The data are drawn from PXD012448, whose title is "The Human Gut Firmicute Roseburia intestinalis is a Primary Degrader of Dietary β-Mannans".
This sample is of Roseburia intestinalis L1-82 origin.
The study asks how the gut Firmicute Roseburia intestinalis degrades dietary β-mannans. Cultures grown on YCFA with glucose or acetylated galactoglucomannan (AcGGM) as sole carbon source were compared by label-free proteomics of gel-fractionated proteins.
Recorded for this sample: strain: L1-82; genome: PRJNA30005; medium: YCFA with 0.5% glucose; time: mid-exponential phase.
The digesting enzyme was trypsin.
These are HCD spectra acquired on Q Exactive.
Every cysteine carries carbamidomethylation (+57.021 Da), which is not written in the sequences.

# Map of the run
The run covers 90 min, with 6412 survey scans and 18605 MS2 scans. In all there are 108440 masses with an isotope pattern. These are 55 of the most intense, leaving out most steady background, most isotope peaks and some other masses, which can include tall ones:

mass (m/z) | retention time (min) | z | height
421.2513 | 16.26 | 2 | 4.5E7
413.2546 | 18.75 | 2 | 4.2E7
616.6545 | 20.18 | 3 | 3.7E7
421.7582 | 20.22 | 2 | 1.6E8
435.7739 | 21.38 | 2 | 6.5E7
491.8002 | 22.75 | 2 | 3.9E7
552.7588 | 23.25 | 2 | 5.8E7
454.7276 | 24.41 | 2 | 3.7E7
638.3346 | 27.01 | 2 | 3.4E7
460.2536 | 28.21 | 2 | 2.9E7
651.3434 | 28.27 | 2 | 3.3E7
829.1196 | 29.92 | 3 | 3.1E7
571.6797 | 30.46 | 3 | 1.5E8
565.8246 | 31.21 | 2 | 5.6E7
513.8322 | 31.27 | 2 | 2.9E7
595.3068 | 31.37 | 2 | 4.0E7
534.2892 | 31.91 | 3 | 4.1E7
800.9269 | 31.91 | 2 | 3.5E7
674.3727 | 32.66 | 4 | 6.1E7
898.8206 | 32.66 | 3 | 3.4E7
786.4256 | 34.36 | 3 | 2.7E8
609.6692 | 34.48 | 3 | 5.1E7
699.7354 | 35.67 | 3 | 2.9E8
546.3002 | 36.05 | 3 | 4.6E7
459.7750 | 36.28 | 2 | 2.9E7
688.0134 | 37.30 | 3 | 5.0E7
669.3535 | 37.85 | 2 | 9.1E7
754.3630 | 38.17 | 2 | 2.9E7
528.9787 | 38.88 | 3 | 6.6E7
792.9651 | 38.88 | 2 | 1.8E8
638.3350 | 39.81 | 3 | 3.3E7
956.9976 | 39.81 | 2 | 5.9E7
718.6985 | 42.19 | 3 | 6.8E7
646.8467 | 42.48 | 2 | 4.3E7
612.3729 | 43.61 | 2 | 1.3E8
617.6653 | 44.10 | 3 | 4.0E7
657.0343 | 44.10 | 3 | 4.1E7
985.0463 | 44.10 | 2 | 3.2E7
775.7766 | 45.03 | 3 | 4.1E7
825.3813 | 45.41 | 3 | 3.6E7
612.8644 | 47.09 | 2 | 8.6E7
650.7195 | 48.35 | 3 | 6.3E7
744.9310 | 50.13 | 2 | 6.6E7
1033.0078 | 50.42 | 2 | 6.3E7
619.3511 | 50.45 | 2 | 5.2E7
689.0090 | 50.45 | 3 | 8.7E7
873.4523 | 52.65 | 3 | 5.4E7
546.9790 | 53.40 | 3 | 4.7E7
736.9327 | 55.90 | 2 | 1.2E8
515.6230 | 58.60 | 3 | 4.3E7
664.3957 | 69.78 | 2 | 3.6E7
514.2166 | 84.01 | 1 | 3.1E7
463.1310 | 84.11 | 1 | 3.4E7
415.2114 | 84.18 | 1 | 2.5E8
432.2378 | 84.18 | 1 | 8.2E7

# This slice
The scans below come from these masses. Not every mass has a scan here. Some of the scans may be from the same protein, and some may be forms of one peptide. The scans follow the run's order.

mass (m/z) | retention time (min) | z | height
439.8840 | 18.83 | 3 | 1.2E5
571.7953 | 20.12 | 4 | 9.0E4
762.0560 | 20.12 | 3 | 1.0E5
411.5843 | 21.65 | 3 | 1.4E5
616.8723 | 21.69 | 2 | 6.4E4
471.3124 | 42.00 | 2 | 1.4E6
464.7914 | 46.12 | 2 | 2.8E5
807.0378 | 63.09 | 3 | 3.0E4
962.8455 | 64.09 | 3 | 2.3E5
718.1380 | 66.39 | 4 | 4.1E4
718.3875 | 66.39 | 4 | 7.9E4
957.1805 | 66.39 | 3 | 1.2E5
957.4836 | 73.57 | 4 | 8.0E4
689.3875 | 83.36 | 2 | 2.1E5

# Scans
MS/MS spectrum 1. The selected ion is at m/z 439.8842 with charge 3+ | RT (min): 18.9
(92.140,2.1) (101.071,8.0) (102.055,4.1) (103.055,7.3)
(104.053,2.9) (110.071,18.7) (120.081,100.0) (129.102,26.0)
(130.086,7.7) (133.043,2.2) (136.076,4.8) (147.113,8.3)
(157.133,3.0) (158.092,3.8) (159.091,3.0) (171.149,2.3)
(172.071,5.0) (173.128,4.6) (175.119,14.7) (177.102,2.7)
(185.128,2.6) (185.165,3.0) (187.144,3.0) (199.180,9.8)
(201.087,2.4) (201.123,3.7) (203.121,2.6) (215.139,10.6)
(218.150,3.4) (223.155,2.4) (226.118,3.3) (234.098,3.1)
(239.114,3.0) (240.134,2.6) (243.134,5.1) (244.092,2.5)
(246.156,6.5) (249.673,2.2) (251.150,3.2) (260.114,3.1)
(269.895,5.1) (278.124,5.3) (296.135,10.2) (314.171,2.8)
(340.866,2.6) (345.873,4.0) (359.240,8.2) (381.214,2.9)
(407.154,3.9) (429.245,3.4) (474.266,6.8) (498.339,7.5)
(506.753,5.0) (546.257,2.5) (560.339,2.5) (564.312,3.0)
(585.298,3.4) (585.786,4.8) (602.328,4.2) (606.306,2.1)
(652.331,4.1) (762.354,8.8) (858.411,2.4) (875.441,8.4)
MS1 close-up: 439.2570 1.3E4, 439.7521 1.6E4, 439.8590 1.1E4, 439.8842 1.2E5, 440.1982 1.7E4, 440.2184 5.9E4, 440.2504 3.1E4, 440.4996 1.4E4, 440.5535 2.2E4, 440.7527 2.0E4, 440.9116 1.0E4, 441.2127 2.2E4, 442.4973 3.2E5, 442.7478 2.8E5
Likeliest peptide: FGTHLCQDLAR
How sure: secure
From: Ktr system potassium uptake protein A (ktrA, C7G7C0)
Annotation:
175.119  y1
246.156  y2
359.240  y3
474.266  y4
602.328  y5
762.354  y6
875.441  y7
506.753  y8(2+)
585.786  y10(2+)
158.092  y1-17
585.298  y5-17
858.411  y7-17
177.102  a2
157.133  LA-28 internal
185.128  LA internal
223.155  HL-28 internal
239.114  TH internal
244.092  QD internal
251.150  HL internal
278.124  GTH-18 internal
296.135  GTH internal
101.071  Q immonium
110.071  H immonium
120.081  F immonium
133.043  C(cam) immonium

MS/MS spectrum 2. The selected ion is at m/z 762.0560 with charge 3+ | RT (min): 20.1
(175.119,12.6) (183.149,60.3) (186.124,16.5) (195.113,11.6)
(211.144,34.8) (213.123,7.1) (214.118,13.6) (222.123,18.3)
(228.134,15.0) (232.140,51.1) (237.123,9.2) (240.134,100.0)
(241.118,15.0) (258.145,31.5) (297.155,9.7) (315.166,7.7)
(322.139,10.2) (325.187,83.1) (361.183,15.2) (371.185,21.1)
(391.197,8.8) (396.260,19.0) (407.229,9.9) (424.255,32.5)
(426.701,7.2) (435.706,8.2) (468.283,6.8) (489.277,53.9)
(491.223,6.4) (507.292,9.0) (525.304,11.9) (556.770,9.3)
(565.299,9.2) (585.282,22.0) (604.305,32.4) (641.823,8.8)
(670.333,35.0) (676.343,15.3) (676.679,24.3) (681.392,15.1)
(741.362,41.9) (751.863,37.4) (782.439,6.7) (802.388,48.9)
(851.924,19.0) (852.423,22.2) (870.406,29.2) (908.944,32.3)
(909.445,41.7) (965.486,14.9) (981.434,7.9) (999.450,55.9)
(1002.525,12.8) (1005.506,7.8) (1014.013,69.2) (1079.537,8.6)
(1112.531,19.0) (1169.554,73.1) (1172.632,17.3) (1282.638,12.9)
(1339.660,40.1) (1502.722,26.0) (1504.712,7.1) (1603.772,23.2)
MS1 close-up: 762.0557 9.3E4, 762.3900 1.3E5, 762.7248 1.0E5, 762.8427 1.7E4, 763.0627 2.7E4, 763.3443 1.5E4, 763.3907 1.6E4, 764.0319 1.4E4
Likeliest peptide: KEPLNVTYGIGIEEHDKEGR
How sure: secure
From: Exodeoxyribonuclease III (xth, C7GCF8)
Annotation:
175.119  y1
232.140  y2
361.183  y3
489.277  y4
604.305  y5
741.362  y6
371.185  y6(2+)
870.406  y7
435.706  y7(2+)
999.450  y8
1112.531  y9
556.770  y9(2+)
1169.554  y10
585.282  y10(2+)
1282.638  y11
641.823  y11(2+)
1339.660  y12
670.333  y12(2+)
1502.722  y13
751.863  y13(2+)
1603.772  y14
802.388  y14(2+)
851.924  y15(2+)
908.944  y16(2+)
965.486  y17(2+)
1014.013  y18(2+)
676.343  y18(3+)
258.145  b2
468.283  b4
681.392  b6
782.439  b7
1002.525  b9
1172.632  b11
426.701  y7-18(2+)
981.434  y8-18
491.223  y8-18(2+)
1005.506  y18-17(2+)
240.134  b2-18
241.118  b2-17
565.299  b5-17
183.149  PL-28 internal
186.124  NV-28 internal
211.144  PL internal
214.118  NV internal
228.134  LN internal
297.155  NVT-18 internal
315.166  NVT internal
322.139  TYG internal
325.187  PLN internal
391.197  YGIG internal
424.255  PLNV internal
525.304  PLNVT internal
676.679  y18(3+) iso1
852.423  y15(2+) iso1
909.445  y16(2+) iso1

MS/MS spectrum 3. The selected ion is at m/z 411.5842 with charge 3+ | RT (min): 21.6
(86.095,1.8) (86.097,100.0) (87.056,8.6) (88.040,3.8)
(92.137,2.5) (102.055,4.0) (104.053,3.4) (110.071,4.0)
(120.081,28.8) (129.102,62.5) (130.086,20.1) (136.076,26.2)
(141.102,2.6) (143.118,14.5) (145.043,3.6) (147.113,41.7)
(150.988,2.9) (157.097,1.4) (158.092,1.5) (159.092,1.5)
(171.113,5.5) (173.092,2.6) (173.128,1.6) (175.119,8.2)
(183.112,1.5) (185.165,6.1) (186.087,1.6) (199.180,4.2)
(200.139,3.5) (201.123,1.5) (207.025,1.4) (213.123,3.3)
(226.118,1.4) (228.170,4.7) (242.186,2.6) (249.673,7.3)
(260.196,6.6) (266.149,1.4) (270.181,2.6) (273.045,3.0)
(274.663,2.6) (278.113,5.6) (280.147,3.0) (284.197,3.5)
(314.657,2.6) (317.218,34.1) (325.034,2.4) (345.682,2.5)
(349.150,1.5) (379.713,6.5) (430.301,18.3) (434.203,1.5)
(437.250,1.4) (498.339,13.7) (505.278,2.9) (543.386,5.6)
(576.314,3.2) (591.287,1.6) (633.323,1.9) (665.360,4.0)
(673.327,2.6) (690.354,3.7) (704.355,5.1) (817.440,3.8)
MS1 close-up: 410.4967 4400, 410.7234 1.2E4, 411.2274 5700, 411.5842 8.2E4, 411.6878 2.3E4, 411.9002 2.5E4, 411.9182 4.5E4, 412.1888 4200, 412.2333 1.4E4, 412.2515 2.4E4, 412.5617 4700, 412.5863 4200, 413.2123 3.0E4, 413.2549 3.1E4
Likeliest peptide: VKYNANIIGIK
How sure: secure
From: Ktr system potassium uptake protein A (ktrA, C7G7C0)
Annotation:
147.113  y1
260.196  y2
317.218  y3
430.301  y4
543.386  y5
228.170  b2
505.278  b4
576.314  b5
690.354  b6
345.682  b6(2+)
129.102  y1-18
130.086  y1-17
242.186  y2-18
280.147  b5-17(2+)
673.327  b6-17
143.118  IG-28 internal
158.092  NA-28 internal
171.113  IG internal
186.087  NA internal
278.113  YN internal
284.197  IIG internal
349.150  YNA internal
86.097  L/I immonium
87.056  N immonium
136.076  Y immonium

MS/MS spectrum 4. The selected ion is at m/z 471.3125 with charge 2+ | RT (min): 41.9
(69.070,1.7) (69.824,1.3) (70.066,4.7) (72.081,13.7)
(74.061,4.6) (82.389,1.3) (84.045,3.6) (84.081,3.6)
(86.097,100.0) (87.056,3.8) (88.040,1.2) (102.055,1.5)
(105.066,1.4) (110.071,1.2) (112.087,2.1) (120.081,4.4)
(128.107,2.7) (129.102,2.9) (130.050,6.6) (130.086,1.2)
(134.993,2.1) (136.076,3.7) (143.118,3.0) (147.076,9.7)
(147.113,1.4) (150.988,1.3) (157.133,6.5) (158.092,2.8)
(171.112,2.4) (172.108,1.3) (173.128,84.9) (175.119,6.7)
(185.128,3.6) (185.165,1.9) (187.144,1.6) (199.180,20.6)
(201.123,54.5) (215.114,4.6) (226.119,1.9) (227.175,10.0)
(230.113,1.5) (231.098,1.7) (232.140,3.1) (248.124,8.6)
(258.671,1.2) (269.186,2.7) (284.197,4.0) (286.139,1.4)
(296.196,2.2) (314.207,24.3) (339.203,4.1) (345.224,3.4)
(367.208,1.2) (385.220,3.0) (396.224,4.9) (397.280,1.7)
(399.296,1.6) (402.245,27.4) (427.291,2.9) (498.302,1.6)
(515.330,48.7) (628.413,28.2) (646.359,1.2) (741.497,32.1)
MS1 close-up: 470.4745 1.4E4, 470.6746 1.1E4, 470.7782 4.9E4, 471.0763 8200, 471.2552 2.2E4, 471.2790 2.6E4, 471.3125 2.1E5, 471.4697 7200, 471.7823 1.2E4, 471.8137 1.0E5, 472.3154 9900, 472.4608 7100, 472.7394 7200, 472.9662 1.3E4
Likeliest peptide: SILIIGLGR
How sure: secure
From: Ktr system potassium uptake protein A (ktrA, C7G7C0)
Annotation:
175.119  y1
232.140  y2
345.224  y3
402.245  y4
515.330  y5
628.413  y6
741.497  y7
201.123  b2
314.207  b3
427.291  b4
158.092  y1-17
215.114  y2-17
385.220  y4-17
498.302  y5-17
296.196  b3-18
173.128  a2
399.296  a4
143.118  IG-28 internal
171.112  IG internal
199.180  IL-28 internal
227.175  IL internal
284.197  IIG internal
397.280  LIIG internal
86.097  L/I immonium
112.087  R-17 immonium

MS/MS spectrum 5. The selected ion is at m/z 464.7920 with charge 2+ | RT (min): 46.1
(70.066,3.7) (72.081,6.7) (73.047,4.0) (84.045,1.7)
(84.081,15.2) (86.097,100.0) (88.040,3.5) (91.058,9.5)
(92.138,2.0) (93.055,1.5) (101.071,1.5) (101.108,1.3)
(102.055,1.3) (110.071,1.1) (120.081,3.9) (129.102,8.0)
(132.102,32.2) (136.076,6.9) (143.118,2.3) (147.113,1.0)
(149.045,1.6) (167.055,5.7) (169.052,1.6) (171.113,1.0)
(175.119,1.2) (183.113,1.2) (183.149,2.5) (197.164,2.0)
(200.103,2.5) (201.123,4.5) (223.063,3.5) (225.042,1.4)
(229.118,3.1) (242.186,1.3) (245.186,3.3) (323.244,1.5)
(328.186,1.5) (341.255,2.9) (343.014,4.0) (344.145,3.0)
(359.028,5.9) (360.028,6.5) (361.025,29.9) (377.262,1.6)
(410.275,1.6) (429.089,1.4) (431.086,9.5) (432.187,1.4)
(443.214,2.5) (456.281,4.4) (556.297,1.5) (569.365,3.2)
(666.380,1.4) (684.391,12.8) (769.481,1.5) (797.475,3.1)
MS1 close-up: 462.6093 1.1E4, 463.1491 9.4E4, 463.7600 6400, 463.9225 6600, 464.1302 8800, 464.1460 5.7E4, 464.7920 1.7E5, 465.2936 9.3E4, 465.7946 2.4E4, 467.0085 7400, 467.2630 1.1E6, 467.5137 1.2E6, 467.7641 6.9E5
Likeliest peptide: KLVDLDLL
How sure: secure
From: Aluminum resistance protein (metB, C7GE94)
Annotation:
132.102  y1
245.186  y2
242.186  b2
341.255  b3
456.281  b4
569.365  b5
684.391  b6
797.475  b7
323.244  b3-18
666.380  b6-18
101.108  a1
769.481  a7
201.123  DL-28 internal
229.118  DL internal
328.186  LVD internal
344.145  DLD internal
443.214  VDLD internal
72.081  V immonium
84.081  K-17 immonium
86.097  L/I immonium
88.040  D immonium

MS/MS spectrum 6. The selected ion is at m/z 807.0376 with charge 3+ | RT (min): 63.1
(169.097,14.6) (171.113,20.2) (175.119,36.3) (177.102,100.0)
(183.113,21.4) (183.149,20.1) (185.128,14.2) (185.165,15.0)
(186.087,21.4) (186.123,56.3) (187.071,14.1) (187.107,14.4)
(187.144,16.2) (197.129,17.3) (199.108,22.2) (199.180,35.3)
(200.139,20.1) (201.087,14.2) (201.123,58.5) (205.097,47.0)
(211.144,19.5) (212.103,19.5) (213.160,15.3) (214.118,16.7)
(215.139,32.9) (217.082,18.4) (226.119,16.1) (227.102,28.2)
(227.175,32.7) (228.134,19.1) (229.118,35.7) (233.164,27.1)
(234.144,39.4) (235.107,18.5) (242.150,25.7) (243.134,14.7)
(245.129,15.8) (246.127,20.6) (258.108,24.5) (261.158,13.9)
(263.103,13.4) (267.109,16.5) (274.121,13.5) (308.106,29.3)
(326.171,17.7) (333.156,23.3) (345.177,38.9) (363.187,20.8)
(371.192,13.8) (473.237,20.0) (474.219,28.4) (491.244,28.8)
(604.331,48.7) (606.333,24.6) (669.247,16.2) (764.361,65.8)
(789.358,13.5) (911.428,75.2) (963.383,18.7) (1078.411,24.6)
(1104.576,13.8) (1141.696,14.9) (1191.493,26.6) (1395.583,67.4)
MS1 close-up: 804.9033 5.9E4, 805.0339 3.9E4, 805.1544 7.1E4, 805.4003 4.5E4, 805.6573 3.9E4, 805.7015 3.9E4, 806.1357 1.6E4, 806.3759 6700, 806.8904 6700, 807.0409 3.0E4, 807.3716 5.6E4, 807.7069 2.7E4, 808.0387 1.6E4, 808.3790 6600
Likeliest peptide: GFLDFFHETDADIFCIQESK
How sure: probable
From: Exodeoxyribonuclease III (xth, C7GCF8)
Annotation:
234.144  y2
363.187  y3
491.244  y4
246.127  y4(2+)
604.331  y5
764.361  y6
911.428  y7
205.097  b2
1395.583  b12
345.177  y3-18
473.237  y4-18
474.219  y4-17
177.102  a2
371.192  IQE internal

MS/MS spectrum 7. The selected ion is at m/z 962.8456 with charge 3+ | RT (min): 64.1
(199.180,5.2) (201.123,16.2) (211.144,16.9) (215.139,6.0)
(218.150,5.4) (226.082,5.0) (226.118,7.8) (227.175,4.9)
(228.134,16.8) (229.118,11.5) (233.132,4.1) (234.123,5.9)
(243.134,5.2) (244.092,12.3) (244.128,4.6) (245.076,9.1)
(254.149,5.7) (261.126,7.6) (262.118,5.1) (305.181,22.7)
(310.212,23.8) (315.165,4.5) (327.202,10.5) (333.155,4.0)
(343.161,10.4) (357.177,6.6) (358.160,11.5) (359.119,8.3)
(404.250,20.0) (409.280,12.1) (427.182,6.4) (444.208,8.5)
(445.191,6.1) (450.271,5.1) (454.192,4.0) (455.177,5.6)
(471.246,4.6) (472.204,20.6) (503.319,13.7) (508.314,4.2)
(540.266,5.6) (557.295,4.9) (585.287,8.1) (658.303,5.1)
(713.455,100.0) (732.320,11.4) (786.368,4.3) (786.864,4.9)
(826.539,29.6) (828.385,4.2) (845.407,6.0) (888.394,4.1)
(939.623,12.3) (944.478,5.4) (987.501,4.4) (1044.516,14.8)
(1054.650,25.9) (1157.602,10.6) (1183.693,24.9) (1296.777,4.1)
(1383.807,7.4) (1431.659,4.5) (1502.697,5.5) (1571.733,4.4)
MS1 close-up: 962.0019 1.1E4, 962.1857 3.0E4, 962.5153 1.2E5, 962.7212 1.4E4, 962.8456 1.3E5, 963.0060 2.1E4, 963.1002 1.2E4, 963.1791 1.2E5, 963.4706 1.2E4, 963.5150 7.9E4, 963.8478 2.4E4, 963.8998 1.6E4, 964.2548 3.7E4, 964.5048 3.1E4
Likeliest peptide: LDNEIM[Oxidation]IVDKDEASLEDLLPLVVSAK isolated at M+1
How sure: secure
From: Ktr system potassium uptake protein A (ktrA, C7G7C0)
Annotation:
218.150  y2
305.181  y3
404.250  y4
503.319  y5
713.455  y7
826.539  y8
939.623  y9
1054.650  y10
1183.693  y11
1296.777  y12
1383.807  y13
229.118  b2
343.161  b3
472.204  b4
585.287  b5
732.320  b6
845.407  b7
944.478  b8
1431.659  b12
1502.697  b13
454.192  b4-18
455.177  b4-17
828.385  b7-17
1571.733  b14-18
786.368  b14-18(2+)
786.864  b14-17(2+)
201.123  a2
315.165  a3
444.208  a4
557.295  a5
199.180  LL-28 internal
211.144  LP internal
215.139  EI-28 internal
226.082  NE-18 internal
227.175  LL internal
233.132  IM[Oxidation]-28 internal
243.134  EI internal
244.092  NE internal
244.128  DK internal
245.076  DE internal
261.126  IM[Oxidation] internal
310.212  PLV internal
357.177  NEI internal
358.160  LED internal
359.119  DNE internal
409.280  PLVV internal
445.191  SLED internal
471.246  LEDL internal

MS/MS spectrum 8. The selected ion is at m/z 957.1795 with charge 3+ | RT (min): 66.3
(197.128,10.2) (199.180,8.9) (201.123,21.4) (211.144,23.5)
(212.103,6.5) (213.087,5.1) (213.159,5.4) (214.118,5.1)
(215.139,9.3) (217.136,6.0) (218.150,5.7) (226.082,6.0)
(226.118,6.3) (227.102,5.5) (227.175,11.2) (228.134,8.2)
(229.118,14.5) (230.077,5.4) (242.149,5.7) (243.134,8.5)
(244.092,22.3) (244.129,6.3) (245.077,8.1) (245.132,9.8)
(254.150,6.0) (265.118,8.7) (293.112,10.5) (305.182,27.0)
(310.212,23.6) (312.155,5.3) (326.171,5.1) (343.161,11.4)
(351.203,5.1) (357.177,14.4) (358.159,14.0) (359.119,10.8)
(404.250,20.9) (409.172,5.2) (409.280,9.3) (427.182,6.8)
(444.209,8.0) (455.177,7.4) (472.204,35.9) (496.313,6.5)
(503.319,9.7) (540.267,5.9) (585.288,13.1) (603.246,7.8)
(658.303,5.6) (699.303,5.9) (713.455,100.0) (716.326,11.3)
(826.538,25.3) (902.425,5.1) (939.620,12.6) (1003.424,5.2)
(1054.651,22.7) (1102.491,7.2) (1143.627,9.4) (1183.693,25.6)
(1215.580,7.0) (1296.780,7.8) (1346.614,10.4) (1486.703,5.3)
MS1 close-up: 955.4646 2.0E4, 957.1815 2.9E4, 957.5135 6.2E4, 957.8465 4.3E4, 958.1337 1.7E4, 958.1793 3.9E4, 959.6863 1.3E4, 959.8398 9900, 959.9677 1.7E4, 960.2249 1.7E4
Likeliest peptide: LDNEIMIVDKDEASLEDLLPLVVSAK
How sure: secure
From: Ktr system potassium uptake protein A (ktrA, C7G7C0)
Annotation:
218.150  y2
305.182  y3
404.250  y4
503.319  y5
713.455  y7
826.538  y8
939.620  y9
1054.651  y10
1183.693  y11
1296.780  y12
229.118  b2
343.161  b3
472.204  b4
585.288  b5
716.326  b6
1486.703  b13
455.177  b4-17
699.303  b6-17
201.123  a2
444.209  a4
199.180  LL-28 internal
211.144  LP internal
213.159  IV internal
215.139  EI-28 internal
217.136  IM-28 internal
226.082  NE-18 internal
227.175  LL internal
230.077  DN internal
243.134  EI internal
244.092  NE internal
244.129  DK internal
245.077  DE internal
245.132  IM internal
310.212  PLV internal
357.177  NEI internal
358.159  LED internal
359.119  DNE internal
409.280  PLVV internal
496.313  PLVVS internal

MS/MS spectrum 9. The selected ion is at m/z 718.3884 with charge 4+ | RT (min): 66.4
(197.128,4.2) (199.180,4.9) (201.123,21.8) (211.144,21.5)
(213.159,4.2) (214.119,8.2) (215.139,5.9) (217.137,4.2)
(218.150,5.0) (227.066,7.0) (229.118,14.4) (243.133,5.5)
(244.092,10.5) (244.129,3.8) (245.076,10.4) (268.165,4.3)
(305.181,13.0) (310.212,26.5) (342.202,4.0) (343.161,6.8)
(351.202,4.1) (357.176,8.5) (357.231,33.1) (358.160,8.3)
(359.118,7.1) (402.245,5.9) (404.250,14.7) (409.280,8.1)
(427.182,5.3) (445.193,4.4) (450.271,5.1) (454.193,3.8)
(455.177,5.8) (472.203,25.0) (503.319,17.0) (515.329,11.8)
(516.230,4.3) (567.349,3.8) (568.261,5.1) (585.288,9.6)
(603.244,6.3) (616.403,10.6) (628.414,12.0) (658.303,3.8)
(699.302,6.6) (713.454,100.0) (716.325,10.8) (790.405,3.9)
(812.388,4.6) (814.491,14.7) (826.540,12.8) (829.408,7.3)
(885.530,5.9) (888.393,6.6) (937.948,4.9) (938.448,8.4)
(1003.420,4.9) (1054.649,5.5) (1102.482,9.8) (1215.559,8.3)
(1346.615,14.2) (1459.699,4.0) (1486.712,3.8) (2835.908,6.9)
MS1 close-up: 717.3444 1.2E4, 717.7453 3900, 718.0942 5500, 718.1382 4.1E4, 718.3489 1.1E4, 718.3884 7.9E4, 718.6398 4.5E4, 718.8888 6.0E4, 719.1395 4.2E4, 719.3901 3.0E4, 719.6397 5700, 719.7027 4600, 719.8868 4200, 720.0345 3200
Likeliest peptide: LDNEIMIVDKDEASLEDLLPLVVSAK isolated at M+1
How sure: secure
From: Ktr system potassium uptake protein A (ktrA, C7G7C0)
Annotation:
218.150  y2
305.181  y3
404.250  y4
503.319  y5
616.403  y6
713.454  y7
357.231  y7(2+)
826.540  y8
1054.649  y10
229.118  b2
343.161  b3
472.203  b4
585.288  b5
716.325  b6
829.408  b7
1486.712  b13
454.193  b4-18
455.177  b4-17
568.261  b5-17
699.302  b6-17
812.388  b7-17
201.123  a2
211.144  LP internal
213.159  IV internal
215.139  EI-28 internal
227.066  DE-18 internal
243.133  EI internal
244.092  NE internal
244.129  DK internal
245.076  DE internal
310.212  PLV internal
342.202  DLL internal
357.176  NEI internal
358.160  LED internal
359.118  DNE internal
409.280  PLVV internal
445.193  SLED internal
567.349  PLVVSA internal

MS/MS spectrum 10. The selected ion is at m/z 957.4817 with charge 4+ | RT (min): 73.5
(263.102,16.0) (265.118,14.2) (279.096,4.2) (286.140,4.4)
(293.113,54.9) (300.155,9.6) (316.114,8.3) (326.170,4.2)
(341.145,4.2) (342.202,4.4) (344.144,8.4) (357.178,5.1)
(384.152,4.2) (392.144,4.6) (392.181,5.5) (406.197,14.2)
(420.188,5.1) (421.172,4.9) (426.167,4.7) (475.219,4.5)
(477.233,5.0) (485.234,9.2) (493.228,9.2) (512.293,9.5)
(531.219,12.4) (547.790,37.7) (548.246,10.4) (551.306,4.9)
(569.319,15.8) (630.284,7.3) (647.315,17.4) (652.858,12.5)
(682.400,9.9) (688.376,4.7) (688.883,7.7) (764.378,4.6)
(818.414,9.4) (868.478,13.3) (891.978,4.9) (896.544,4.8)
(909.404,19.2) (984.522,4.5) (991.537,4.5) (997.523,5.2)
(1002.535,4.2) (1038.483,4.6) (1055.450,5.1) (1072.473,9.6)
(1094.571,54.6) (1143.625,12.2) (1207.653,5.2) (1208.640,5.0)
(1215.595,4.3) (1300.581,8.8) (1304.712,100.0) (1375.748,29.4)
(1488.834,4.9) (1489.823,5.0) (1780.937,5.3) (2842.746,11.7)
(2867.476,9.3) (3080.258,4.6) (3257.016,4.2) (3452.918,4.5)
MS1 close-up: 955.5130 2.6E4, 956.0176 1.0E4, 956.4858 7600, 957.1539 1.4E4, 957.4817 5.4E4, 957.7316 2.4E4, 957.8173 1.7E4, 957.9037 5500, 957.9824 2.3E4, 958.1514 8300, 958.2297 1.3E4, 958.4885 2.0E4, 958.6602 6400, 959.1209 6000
Likeliest peptide: FSANQVFDYVELGNNFSIYEIAPLPEWIGHSIR isolated at M+1
How sure: probable
Next best: FSANQVFDYVELGN[Deamidated]NFSIYEIAPLPEWIGHSIR (outside chance); FSANQVFDYVELGNN[Deamidated]FSIYEIAPLPEWIGHSIR (outside chance)
Either deamidation, or the instrument picked a heavier isotope.
From: Ktr system potassium uptake protein A (ktrA, C7G7C0)
Annotation under the best match:
512.293  y4
569.319  y5
682.400  y6
868.478  y7
997.523  y8
1094.571  y9
547.790  y9(2+)
1207.653  y10
1304.712  y11
652.858  y11(2+)
1375.748  y12
688.376  y12(2+)
1488.834  y13
1780.937  y15
420.188  b4
548.246  b5
647.315  b6
909.404  b8
1072.473  b9
1300.581  b11
551.306  y5-18
531.219  b5-17
630.284  b6-17
1055.450  b9-17
263.102  FD internal
265.118  YE-28 internal
279.096  DY internal
293.113  YE internal
300.155  ELG internal
342.202  VEL internal
392.181  YVE internal
406.197  IYE internal
426.167  FDY internal
477.233  YEIA internal
493.228  SIYE internal
688.883  y12(2+) iso1

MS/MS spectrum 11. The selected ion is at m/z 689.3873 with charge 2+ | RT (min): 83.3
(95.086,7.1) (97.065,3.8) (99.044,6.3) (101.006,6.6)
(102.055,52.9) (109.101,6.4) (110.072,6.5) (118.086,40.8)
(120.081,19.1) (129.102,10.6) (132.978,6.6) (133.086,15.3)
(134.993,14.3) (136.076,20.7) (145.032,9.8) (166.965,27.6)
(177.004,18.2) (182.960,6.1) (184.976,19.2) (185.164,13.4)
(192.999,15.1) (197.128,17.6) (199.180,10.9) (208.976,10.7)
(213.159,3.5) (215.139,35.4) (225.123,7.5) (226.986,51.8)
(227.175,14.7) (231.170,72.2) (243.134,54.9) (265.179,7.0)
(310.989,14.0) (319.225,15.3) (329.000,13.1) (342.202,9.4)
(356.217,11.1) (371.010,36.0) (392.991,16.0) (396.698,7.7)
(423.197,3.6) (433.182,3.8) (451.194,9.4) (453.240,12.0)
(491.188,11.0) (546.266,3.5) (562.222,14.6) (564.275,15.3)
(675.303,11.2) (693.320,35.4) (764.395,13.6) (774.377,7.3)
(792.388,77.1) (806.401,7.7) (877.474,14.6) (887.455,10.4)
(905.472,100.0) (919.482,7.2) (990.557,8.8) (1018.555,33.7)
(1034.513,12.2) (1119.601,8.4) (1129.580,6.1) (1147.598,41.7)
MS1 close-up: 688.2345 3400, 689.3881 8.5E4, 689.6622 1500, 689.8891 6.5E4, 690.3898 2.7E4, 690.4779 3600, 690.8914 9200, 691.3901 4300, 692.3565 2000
Likeliest peptide: no peptide assigned

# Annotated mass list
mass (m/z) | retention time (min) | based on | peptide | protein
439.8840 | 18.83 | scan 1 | FGTHLCQDLAR | ktrA
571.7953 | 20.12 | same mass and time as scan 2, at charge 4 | KEPLNVTYGIGIEEHDKEGR | xth
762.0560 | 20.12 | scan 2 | KEPLNVTYGIGIEEHDKEGR | xth
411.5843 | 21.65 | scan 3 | VKYNANIIGIK | ktrA
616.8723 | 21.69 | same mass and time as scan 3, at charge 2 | VKYNANIIGIK | ktrA
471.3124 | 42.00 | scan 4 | SILIIGLGR | ktrA
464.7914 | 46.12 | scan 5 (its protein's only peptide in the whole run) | KLVDLDLL | metB (rests on one peptide)
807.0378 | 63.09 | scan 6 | GFLDFFHETDADIFCIQESK | xth
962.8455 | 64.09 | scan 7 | LDNEIM[Oxidation]IVDKDEASLEDLLPLVVSAK isolated at M+1 | ktrA
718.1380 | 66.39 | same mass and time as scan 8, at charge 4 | LDNEIMIVDKDEASLEDLLPLVVSAK | ktrA
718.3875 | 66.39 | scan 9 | LDNEIMIVDKDEASLEDLLPLVVSAK isolated at M+1 | ktrA
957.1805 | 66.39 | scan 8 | LDNEIMIVDKDEASLEDLLPLVVSAK | ktrA
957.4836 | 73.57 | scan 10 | FSANQVFDYVELGNNFSIYEIAPLPEWIGHSIR isolated at M+1 | ktrA
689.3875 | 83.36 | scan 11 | not assigned | -

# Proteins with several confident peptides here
- Scans 1, 3, 4, 7, 8, 9 and 10: 5 peptides of Ktr system potassium uptake protein A (ktrA, C7G7C0). These scans cover residues 3-48, 131-163 and 169-179 of its 216 residues.
- Scans 2 and 6: 2 peptides of Exodeoxyribonuclease III (xth, C7GCF8). These scans cover residues 22-41 and 75-94 of its 256 residues.